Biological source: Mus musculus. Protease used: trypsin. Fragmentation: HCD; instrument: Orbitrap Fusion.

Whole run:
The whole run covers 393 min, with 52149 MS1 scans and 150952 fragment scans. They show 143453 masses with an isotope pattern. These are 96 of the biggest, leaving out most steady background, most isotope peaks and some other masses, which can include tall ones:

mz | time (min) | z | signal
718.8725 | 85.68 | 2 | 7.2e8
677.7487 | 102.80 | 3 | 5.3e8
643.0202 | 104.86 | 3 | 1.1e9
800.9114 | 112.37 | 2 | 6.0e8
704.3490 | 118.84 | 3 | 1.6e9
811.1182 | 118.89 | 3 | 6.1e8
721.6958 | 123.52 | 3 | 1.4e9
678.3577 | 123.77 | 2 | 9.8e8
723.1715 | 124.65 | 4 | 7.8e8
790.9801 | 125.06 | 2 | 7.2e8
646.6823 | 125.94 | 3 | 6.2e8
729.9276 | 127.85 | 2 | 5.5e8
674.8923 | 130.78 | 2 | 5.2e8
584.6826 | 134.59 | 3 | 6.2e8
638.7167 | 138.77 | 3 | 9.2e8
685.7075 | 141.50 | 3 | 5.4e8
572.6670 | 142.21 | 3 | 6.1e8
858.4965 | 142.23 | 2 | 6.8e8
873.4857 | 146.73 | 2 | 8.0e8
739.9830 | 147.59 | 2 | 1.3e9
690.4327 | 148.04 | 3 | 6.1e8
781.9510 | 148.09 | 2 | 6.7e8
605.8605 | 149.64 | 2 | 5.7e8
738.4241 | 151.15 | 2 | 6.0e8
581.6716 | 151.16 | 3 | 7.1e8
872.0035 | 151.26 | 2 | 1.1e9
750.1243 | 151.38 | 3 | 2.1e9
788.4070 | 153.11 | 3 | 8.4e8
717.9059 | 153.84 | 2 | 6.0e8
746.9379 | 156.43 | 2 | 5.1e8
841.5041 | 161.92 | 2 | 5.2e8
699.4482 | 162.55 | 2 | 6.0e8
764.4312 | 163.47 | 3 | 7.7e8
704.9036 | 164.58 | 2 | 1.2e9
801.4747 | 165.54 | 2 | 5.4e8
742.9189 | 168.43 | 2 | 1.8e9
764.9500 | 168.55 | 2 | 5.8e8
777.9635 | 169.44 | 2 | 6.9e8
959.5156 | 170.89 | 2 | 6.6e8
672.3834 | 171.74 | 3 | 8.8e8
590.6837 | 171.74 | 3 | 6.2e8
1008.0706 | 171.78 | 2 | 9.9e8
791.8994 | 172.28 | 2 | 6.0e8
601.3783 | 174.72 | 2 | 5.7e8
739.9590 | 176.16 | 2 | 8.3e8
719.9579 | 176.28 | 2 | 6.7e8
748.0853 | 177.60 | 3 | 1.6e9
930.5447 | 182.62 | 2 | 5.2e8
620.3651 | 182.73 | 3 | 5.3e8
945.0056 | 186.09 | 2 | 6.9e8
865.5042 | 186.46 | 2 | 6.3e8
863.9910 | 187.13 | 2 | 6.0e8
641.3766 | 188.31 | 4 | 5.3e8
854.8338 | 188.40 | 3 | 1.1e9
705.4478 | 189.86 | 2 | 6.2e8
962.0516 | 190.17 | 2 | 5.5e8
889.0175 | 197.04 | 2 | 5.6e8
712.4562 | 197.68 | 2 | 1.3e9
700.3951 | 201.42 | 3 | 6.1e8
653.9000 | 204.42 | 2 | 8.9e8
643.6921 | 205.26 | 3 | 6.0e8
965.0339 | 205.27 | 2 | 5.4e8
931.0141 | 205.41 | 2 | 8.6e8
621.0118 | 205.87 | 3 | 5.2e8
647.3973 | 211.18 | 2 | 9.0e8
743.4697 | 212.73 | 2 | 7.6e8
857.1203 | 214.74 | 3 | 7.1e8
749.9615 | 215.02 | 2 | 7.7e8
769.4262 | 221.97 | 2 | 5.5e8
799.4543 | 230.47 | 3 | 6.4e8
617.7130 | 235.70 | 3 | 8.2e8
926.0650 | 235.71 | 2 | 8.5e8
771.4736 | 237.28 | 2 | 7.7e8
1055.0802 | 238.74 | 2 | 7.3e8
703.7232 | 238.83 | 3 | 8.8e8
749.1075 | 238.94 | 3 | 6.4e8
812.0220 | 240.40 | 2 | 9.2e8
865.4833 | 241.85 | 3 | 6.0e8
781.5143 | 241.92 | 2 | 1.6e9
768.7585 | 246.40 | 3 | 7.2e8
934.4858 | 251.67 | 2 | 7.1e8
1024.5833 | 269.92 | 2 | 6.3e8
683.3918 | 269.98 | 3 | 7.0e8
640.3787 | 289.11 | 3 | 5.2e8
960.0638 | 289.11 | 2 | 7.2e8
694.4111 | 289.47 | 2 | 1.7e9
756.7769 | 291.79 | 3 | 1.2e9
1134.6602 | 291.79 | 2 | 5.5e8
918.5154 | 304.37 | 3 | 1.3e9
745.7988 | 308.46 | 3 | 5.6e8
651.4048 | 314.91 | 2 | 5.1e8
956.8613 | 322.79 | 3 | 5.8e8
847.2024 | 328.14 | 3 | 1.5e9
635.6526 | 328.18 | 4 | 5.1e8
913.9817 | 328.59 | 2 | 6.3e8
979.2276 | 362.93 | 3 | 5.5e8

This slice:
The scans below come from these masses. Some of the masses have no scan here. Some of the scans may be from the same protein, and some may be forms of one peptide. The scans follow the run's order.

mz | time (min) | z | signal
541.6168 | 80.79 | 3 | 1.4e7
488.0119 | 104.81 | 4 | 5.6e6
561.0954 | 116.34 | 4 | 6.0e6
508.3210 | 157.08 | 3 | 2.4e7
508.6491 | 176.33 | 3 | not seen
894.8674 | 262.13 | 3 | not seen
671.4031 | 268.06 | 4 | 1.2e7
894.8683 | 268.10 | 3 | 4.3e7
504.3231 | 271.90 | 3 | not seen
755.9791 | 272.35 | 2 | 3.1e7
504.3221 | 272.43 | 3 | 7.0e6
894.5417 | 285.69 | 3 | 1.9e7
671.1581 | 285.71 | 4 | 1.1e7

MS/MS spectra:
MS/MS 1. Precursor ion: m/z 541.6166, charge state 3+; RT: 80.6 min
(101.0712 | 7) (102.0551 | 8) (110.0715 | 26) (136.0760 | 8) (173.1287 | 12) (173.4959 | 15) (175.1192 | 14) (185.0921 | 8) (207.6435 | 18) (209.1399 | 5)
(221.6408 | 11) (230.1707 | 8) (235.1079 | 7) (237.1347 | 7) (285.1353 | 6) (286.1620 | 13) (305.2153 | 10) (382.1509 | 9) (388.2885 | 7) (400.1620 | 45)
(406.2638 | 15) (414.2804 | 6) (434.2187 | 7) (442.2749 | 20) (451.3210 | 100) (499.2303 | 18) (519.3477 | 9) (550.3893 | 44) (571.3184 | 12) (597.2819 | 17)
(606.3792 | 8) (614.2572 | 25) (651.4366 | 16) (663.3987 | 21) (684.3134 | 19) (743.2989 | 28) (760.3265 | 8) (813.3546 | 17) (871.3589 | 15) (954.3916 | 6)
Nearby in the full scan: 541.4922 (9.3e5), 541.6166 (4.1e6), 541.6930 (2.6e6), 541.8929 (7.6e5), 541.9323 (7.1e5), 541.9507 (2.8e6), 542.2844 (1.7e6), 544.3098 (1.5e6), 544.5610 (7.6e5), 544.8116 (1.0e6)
Suggested sequence: DFHVDEQTTVK(tmtpro) (0.99)
From: Alpha-1-antiproteinase (SERPINA1, P34955, Bos taurus), a common contaminant
Peak labels: [(101.0712, "imm. Q"), (102.0551, "imm. E"), (110.0715, "imm. H"), (209.1399, "internal-HV-CO"), (235.1079, "a2"), (237.1347, "internal-HV"), (285.1353, "internal-FH"), (305.2153, "tag ion"), (382.1509, "b3-H2O"), (400.1620, "b3"), (451.3210, "y1"), (499.2303, "b4"), (550.3893, "y2"), (614.2572, "b5"), (651.4366, "y3"), (743.2989, "b6"), (871.3589, "b7"), (954.3916, "b8-H2O")]

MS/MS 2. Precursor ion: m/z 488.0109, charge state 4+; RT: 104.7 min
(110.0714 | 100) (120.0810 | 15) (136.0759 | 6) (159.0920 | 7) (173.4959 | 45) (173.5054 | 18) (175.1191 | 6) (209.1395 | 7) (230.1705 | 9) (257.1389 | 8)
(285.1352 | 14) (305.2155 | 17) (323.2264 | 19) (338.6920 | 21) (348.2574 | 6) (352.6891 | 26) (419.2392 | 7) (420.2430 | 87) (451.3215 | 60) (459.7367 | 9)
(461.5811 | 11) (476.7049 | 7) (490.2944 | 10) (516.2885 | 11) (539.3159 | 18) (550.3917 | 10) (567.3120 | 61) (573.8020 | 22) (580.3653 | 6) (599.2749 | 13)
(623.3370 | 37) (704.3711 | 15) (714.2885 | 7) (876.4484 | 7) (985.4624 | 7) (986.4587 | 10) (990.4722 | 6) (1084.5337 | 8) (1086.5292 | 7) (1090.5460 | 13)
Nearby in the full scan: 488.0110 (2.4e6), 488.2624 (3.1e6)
Suggested sequence: (tmtpro)-DFHVDEQTTVK(tmtpro) + a sodium ion in place of a proton (+21.982 Da) (site open) (0.90)
From: Alpha-1-antiproteinase (SERPINA1, P34955, Bos taurus), a common contaminant
Peak labels: [(110.0714, "imm. H"), (120.0810, "imm. F"), (257.1389, "internal-FH-CO"), (285.1352, "internal-FH"), (305.2155, "tag ion"), (352.6891, "b3++"), (420.2430, "b1"), (451.3215, "y1"), (459.7367, "b5++"), (461.5811, "y9+++"), (516.2885, "y6++"), (539.3159, "a2"), (550.3917, "y2"), (567.3120, "b2"), (573.8020, "y7++"), (599.2749, "b7++"), (623.3370, "y8++"), (704.3711, "b3")]

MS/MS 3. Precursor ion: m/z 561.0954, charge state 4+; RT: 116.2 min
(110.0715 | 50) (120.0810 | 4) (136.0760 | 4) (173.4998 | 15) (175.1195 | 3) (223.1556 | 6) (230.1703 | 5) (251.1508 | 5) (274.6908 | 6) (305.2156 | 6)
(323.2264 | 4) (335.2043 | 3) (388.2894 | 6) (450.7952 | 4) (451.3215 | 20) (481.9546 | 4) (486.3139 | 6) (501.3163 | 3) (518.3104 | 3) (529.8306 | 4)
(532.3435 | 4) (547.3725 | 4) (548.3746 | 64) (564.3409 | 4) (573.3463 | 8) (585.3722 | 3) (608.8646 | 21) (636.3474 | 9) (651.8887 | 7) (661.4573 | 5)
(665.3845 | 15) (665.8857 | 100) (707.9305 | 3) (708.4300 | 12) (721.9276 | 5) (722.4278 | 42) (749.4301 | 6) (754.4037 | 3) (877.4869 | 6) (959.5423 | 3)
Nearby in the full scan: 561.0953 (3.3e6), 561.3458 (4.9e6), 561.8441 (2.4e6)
Suggested sequence: (tmtpro)-K(tmtpro)YASSANLHLPK(tmtpro) (0.99)
From: Alpha-1-antiproteinase (SERPINA1, P34955, Bos taurus), a common contaminant
Peak labels: [(110.0715, "imm. H"), (136.0760, "imm. Y"), (223.1556, "internal-LH-CO"), (251.1508, "internal-LH"), (274.6908, "y2++"), (305.2156, "tag ion"), (450.7952, "b2++"), (451.3215, "y1"), (486.3139, "b3++"), (529.8306, "b4++"), (548.3746, "y2"), (564.3409, "b5-H2O++"), (573.3463, "b5++"), (608.8646, "b6++"), (661.4573, "y3"), (665.8857, "b7++"), (722.4278, "b8++")]

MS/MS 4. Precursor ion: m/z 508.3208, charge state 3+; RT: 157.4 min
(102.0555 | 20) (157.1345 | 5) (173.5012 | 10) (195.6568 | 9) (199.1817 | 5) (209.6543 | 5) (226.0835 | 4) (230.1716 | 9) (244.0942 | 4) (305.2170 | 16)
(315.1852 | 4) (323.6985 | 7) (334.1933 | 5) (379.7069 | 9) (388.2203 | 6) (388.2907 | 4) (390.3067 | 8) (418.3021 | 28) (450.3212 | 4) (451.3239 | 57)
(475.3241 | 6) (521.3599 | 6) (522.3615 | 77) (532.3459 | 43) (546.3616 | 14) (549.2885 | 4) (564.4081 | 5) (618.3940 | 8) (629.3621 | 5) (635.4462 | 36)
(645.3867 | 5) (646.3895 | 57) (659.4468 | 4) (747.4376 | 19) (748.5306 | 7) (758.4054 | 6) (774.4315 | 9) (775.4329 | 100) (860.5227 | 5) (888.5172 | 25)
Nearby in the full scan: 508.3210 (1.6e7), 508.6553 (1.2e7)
Suggested sequence: (tmtpro)-LNNELLAK(tmtpro) (0.99)
From: Alpha-1-antiproteinase (SERPINA1, P34955, Bos taurus), a common contaminant
Peak labels: [(102.0555, "imm. E"), (226.0835, "internal-NE-H2O"), (244.0942, "internal-NE"), (305.2170, "tag ion"), (390.3067, "a1"), (418.3021, "b1"), (451.3239, "y1"), (522.3615, "y2"), (532.3459, "b2"), (618.3940, "a3"), (629.3621, "b3-NH3"), (635.4462, "y3"), (646.3895, "b3"), (747.4376, "a4"), (748.5306, "y4"), (758.4054, "b4-NH3"), (775.4329, "b4"), (860.5227, "a5"), (888.5172, "b5")]

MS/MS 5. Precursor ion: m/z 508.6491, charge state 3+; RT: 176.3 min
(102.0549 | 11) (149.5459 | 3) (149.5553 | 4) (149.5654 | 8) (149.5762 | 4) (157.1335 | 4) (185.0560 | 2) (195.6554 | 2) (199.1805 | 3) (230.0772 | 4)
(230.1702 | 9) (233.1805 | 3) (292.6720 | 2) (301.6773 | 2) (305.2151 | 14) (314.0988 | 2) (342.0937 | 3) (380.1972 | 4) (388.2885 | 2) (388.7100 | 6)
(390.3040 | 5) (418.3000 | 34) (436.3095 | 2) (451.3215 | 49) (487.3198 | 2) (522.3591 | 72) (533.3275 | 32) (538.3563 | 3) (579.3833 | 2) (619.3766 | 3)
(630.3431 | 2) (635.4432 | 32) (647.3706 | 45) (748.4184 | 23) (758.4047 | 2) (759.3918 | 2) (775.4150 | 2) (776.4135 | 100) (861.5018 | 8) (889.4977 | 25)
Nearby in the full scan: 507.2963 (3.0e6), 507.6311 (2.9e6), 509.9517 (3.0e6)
Against scan 4, the neutral mass is about 0.98 Da heavier. The peaks in common include scan 4's b1, y1, y2 and y3. Shifted by that mass: scan 4's b2 to 533.3275, b3 to 647.3706, b4 to 776.4135, b5 to 889.4977.
Suggested sequence: (tmtpro)-LN(deam)NELLAK(tmtpro) (0.95)
From: Alpha-1-antiproteinase (SERPINA1, P34955, Bos taurus), a common contaminant
Peak labels: [(102.0549, "imm. E"), (230.0772, "internal-N(deam)N"), (305.2151, "tag ion"), (390.3040, "a1"), (418.3000, "b1"), (451.3215, "y1"), (522.3591, "y2"), (533.3275, "b2"), (619.3766, "a3"), (630.3431, "b3-NH3"), (635.4432, "y3"), (647.3706, "b3"), (748.4184, "a4"), (758.4047, "b4-H2O"), (759.3918, "b4-NH3"), (776.4135, "b4"), (861.5018, "a5"), (889.4977, "b5")]

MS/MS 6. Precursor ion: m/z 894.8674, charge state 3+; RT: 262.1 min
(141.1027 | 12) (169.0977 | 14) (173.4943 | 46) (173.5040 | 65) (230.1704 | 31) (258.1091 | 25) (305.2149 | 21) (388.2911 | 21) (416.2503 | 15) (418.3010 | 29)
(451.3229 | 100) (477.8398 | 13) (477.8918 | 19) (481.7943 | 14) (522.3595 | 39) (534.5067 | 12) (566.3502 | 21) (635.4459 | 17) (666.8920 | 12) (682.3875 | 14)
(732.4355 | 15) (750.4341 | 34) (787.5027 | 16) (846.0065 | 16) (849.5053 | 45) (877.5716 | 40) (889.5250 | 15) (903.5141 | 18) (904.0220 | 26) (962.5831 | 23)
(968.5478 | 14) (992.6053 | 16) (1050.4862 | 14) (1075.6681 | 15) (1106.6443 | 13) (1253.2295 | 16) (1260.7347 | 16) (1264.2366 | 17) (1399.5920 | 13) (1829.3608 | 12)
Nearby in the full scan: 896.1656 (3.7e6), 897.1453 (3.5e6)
Compared with scan 5, this peptide measures about 1158.65 Da heavier. The peaks in common include scan 5's b1, y1, y2 and y3.
Suggested sequence: (tmtpro)-LQQLEDK(tmtpro)LNN(deam)ELLAK(tmtpro) (0.99)
From: Alpha-1-antiproteinase (SERPINA1, P34955, Bos taurus), a common contaminant
Peak labels: [(305.2149, "tag ion"), (418.3010, "b1"), (451.3229, "y1"), (522.3595, "y2"), (635.4459, "y3"), (732.4355, "b7++"), (787.5027, "b4"), (846.0065, "b9++"), (877.5716, "y5"), (903.5141, "b10++"), (904.0220, "b10++ iso1"), (992.6053, "y6"), (1106.6443, "y7")]

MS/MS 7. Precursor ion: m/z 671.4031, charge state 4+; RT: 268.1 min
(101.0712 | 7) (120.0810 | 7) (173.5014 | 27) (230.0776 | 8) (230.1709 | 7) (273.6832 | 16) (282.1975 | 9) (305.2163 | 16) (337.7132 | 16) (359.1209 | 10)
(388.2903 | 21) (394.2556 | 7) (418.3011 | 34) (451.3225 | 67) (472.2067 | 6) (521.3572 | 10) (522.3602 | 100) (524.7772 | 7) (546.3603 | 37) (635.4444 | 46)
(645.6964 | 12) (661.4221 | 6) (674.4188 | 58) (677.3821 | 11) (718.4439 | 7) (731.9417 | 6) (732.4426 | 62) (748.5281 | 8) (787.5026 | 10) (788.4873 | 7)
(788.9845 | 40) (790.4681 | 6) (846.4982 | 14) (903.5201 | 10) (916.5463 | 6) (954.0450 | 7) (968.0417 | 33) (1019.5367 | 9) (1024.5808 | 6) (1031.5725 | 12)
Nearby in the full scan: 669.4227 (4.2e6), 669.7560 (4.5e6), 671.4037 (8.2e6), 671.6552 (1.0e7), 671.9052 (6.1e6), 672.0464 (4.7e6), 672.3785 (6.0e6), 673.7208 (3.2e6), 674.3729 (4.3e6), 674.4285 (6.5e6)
The same neutral mass as scan 6, at another charge, but 6 min later. A modification may sit on another residue here, which would move the fragments between the two sites. Recurring here: scan 6's b1, b4, b7++, b10++, y1, y2 and y3.
Suggested sequence: (tmtpro)-LQQLEDK(tmtpro)LN(deam)NELLAK(tmtpro) (0.85) or (tmtpro)-LQQLEDK(tmtpro)LNN(deam)ELLAK(tmtpro) (0.10)
The doubt is over which residue is modified.
From: Alpha-1-antiproteinase (SERPINA1, P34955, Bos taurus), a common contaminant
Peak labels (top candidate): [(101.0712, "imm. Q"), (230.0776, "internal-N(deam)N"), (305.2163, "tag ion"), (359.1209, "internal-N(deam)NE"), (418.3011, "b1"), (451.3225, "y1"), (472.2067, "internal-LN(deam)NE"), (522.3602, "y2"), (546.3603, "b2"), (635.4444, "y3"), (661.4221, "internal-DK(tmtpro)L"), (674.4188, "b3"), (677.3821, "internal-EDK(tmtpro)"), (732.4426, "b7++"), (748.5281, "y4"), (787.5026, "b4"), (788.9845, "b8++"), (790.4681, "internal-LEDK(tmtpro)"), (846.4982, "b9++"), (903.5201, "b10++"), (916.5463, "b5"), (968.0417, "b11++"), (1024.5808, "b12++"), (1031.5725, "b6")]

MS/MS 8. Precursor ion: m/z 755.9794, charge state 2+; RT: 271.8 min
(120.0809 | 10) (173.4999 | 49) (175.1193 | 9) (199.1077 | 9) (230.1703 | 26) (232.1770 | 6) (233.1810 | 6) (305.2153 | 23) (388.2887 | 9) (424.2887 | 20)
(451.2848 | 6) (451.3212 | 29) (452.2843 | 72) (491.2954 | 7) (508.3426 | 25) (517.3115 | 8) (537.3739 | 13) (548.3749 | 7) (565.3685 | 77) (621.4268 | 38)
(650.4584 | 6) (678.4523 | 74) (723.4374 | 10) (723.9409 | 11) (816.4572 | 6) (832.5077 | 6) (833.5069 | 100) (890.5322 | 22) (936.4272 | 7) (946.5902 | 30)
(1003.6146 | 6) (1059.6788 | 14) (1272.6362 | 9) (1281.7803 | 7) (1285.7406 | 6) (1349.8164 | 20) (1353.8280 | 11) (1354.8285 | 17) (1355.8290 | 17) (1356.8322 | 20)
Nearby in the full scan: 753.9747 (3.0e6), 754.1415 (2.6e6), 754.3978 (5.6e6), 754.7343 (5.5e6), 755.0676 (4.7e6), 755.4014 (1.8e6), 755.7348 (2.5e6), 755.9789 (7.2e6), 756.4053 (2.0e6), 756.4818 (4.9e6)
Suggested sequence: (tmtpro)-FILPDLGK(tmtpro) (0.99)
From: Alpha-1-antiproteinase (SERPINA1, P34955, Bos taurus), a common contaminant
Peak labels: [(120.0809, "imm. F"), (305.2153, "tag ion"), (424.2887, "a1"), (451.3212, "y1"), (452.2843, "b1"), (508.3426, "y2"), (537.3739, "a2"), (565.3685, "b2"), (621.4268, "y3"), (650.4584, "a3"), (678.4523, "b3"), (833.5069, "y5"), (890.5322, "b5"), (946.5902, "y6"), (1003.6146, "b6"), (1059.6788, "y7")]

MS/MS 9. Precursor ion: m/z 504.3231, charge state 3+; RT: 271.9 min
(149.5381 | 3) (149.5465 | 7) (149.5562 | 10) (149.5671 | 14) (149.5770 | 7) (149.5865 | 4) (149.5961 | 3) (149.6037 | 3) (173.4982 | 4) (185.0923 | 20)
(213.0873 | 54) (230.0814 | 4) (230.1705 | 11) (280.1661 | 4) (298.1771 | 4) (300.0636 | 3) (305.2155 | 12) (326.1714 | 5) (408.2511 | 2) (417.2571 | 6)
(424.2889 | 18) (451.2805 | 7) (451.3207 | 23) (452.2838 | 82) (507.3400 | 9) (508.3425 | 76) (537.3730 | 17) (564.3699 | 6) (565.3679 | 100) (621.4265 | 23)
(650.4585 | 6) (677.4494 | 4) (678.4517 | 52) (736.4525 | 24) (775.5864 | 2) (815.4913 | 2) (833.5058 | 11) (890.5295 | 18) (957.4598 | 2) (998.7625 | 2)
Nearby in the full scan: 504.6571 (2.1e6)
The same neutral mass as scan 8, at another charge and at about the same time. Shared peaks include scan 8's b1, b2, b3, b5, y1, y2, y3 and y5.
Suggested sequence: (tmtpro)-FILPDLGK(tmtpro) (0.99)
From: Alpha-1-antiproteinase (SERPINA1, P34955, Bos taurus), a common contaminant
Peak labels: [(185.0923, "internal-PD-CO"), (213.0873, "internal-PD"), (305.2155, "tag ion"), (326.1714, "internal-LPD"), (408.2511, "y5-H2O++"), (417.2571, "y5++"), (424.2889, "a1"), (451.3207, "y1"), (452.2838, "b1"), (508.3425, "y2"), (537.3730, "a2"), (565.3679, "b2"), (621.4265, "y3"), (650.4585, "a3"), (678.4517, "b3"), (736.4525, "y4"), (815.4913, "y5-H2O"), (833.5058, "y5"), (890.5295, "b5")]

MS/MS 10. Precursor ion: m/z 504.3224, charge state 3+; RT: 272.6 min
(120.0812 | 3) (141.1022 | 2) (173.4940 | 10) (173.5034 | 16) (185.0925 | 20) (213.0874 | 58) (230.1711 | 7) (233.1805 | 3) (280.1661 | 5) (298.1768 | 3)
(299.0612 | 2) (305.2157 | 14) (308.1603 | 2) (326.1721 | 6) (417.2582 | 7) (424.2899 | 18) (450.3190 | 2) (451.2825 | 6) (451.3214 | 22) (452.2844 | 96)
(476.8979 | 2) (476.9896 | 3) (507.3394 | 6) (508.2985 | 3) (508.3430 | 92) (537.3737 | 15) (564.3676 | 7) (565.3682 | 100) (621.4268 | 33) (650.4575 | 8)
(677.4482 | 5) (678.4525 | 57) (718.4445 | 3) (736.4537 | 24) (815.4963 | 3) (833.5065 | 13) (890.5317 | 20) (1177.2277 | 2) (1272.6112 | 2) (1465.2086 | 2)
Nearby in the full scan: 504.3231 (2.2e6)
The same neutral mass as scan 8, at another charge. Shared peaks include scan 8's b1, b2, b3, b5, y1, y2, y3 and y5.
Suggested sequence: (tmtpro)-FILPDLGK(tmtpro) (0.99)
From: Alpha-1-antiproteinase (SERPINA1, P34955, Bos taurus), a common contaminant
Peak labels: [(120.0812, "imm. F"), (185.0925, "internal-PD-CO"), (213.0874, "internal-PD"), (305.2157, "tag ion"), (326.1721, "internal-LPD"), (417.2582, "y5++"), (424.2899, "a1"), (451.3214, "y1"), (452.2844, "b1"), (508.3430, "y2"), (537.3737, "a2"), (565.3682, "b2"), (621.4268, "y3"), (650.4575, "a3"), (678.4525, "b3"), (718.4445, "y4-H2O"), (736.4537, "y4"), (815.4963, "y5-H2O"), (833.5065, "y5"), (890.5317, "b5")]

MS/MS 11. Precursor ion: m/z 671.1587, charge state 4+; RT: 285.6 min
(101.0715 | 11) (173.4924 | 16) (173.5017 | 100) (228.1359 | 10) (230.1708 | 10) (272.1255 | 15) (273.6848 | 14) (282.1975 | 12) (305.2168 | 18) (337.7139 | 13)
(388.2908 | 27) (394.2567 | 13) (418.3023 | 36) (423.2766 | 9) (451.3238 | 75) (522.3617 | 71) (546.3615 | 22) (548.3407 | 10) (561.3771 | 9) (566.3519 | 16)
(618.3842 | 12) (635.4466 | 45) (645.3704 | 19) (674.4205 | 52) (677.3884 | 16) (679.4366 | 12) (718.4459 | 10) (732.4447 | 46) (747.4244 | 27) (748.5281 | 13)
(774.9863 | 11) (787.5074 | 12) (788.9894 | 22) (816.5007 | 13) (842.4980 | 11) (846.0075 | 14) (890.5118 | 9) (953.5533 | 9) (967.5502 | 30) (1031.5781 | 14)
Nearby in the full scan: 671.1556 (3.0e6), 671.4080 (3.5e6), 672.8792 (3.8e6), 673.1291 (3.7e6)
Against scan 6, this peptide measures about 0.97 Da lighter. Recurring here: that scan's b1, b4, b7++, b9++, y1, y2 and y3.
Suggested sequence: (tmtpro)-LQQLEDK(tmtpro)LNNELLAK(tmtpro) (0.99)
From: Alpha-1-antiproteinase (SERPINA1, P34955, Bos taurus), a common contaminant
Peak labels: [(101.0715, "imm. Q"), (228.1359, "internal-LN"), (305.2168, "tag ion"), (418.3023, "b1"), (451.3238, "y1"), (522.3617, "y2"), (546.3615, "b2"), (548.3407, "internal-DK(tmtpro)"), (635.4466, "y3"), (674.4205, "b3"), (677.3884, "internal-EDK(tmtpro)"), (732.4447, "b7++"), (748.5281, "y4"), (787.5074, "b4"), (788.9894, "b8++"), (846.0075, "b9++"), (967.5502, "b11++"), (1031.5781, "b6")]

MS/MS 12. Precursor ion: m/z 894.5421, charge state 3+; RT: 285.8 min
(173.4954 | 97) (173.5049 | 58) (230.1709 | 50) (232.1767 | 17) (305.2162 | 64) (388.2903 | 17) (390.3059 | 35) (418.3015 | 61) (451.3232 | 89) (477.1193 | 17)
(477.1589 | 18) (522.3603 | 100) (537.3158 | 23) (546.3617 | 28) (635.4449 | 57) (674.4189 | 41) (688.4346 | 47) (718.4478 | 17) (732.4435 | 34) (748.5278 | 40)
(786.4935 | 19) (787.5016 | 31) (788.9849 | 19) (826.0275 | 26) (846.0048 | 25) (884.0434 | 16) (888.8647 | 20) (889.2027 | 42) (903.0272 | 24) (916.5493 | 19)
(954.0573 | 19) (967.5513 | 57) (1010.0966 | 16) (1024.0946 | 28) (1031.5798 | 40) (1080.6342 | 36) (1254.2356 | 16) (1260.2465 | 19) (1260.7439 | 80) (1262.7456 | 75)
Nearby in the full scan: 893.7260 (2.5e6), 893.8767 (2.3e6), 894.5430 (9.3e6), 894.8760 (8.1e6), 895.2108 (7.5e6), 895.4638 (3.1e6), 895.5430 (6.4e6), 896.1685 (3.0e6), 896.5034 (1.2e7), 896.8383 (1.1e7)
Same neutral mass as scan 11, at another charge and at about the same time. Shared peaks include scan 11's b7++, b8++, b9++, b11++, y1, y2, y3 and y4.
Suggested sequence: (tmtpro)-LQQLEDK(tmtpro)LNNELLAK(tmtpro) (0.99)
From: Alpha-1-antiproteinase (SERPINA1, P34955, Bos taurus), a common contaminant
Peak labels: [(305.2162, "tag ion"), (390.3059, "a1"), (418.3015, "b1"), (451.3232, "y1"), (522.3603, "y2"), (546.3617, "b2"), (635.4449, "y3"), (674.4189, "b3"), (732.4435, "b7++"), (748.5278, "y4"), (787.5016, "b4"), (788.9849, "b8++"), (826.0275, "y9++"), (846.0048, "b9++"), (888.8647, "parent-NH3+++"), (889.2027, "parent-NH3+++ iso1"), (903.0272, "b10++"), (916.5493, "b5"), (967.5513, "b11++"), (1024.0946, "b12++"), (1031.5798, "b6"), (1080.6342, "b13++")]

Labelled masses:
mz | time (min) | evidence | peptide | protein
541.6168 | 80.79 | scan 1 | DFHVDEQTTVK(tmtpro) | SERPINA1 of Bos taurus, a contaminant
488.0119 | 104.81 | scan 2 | (tmtpro)-DFHVDEQTTVK(tmtpro) plus a sodium ion in place of a proton (+21.982 Da), site not determined | SERPINA1 of Bos taurus, a contaminant
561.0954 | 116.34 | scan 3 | (tmtpro)-K(tmtpro)YASSANLHLPK(tmtpro) | SERPINA1 of Bos taurus, a contaminant
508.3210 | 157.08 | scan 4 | (tmtpro)-LNNELLAK(tmtpro) | SERPINA1 of Bos taurus, a contaminant
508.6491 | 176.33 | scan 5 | (tmtpro)-LN(deam)NELLAK(tmtpro) | SERPINA1 of Bos taurus, a contaminant
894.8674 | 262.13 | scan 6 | (tmtpro)-LQQLEDK(tmtpro)LNN(deam)ELLAK(tmtpro) | SERPINA1 of Bos taurus, a contaminant
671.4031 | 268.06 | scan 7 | (tmtpro)-LQQLEDK(tmtpro)LN(deam)NELLAK(tmtpro) (site uncertain) | SERPINA1 of Bos taurus, a contaminant
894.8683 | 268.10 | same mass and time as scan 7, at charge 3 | (tmtpro)-LQQLEDK(tmtpro)LN(deam)NELLAK(tmtpro) (site uncertain) | SERPINA1 of Bos taurus, a contaminant
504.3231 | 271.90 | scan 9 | (tmtpro)-FILPDLGK(tmtpro) | SERPINA1 of Bos taurus, a contaminant
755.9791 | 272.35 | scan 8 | (tmtpro)-FILPDLGK(tmtpro) | SERPINA1 of Bos taurus, a contaminant
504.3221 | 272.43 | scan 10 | (tmtpro)-FILPDLGK(tmtpro) | SERPINA1 of Bos taurus, a contaminant
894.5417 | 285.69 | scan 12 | (tmtpro)-LQQLEDK(tmtpro)LNNELLAK(tmtpro) | SERPINA1 of Bos taurus, a contaminant
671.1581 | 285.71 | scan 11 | (tmtpro)-LQQLEDK(tmtpro)LNNELLAK(tmtpro) | SERPINA1 of Bos taurus, a contaminant

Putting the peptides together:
- Scans 1, 2, 3, 4, 5, 6, 7, 8, 9, 10, 11 and 12: 5 peptides of Alpha-1-antiproteinase (SERPINA1, P34955, Bos taurus), a common contaminant. These scans cover residues 229-239, 274-296 and 301-312 of its 416 residues.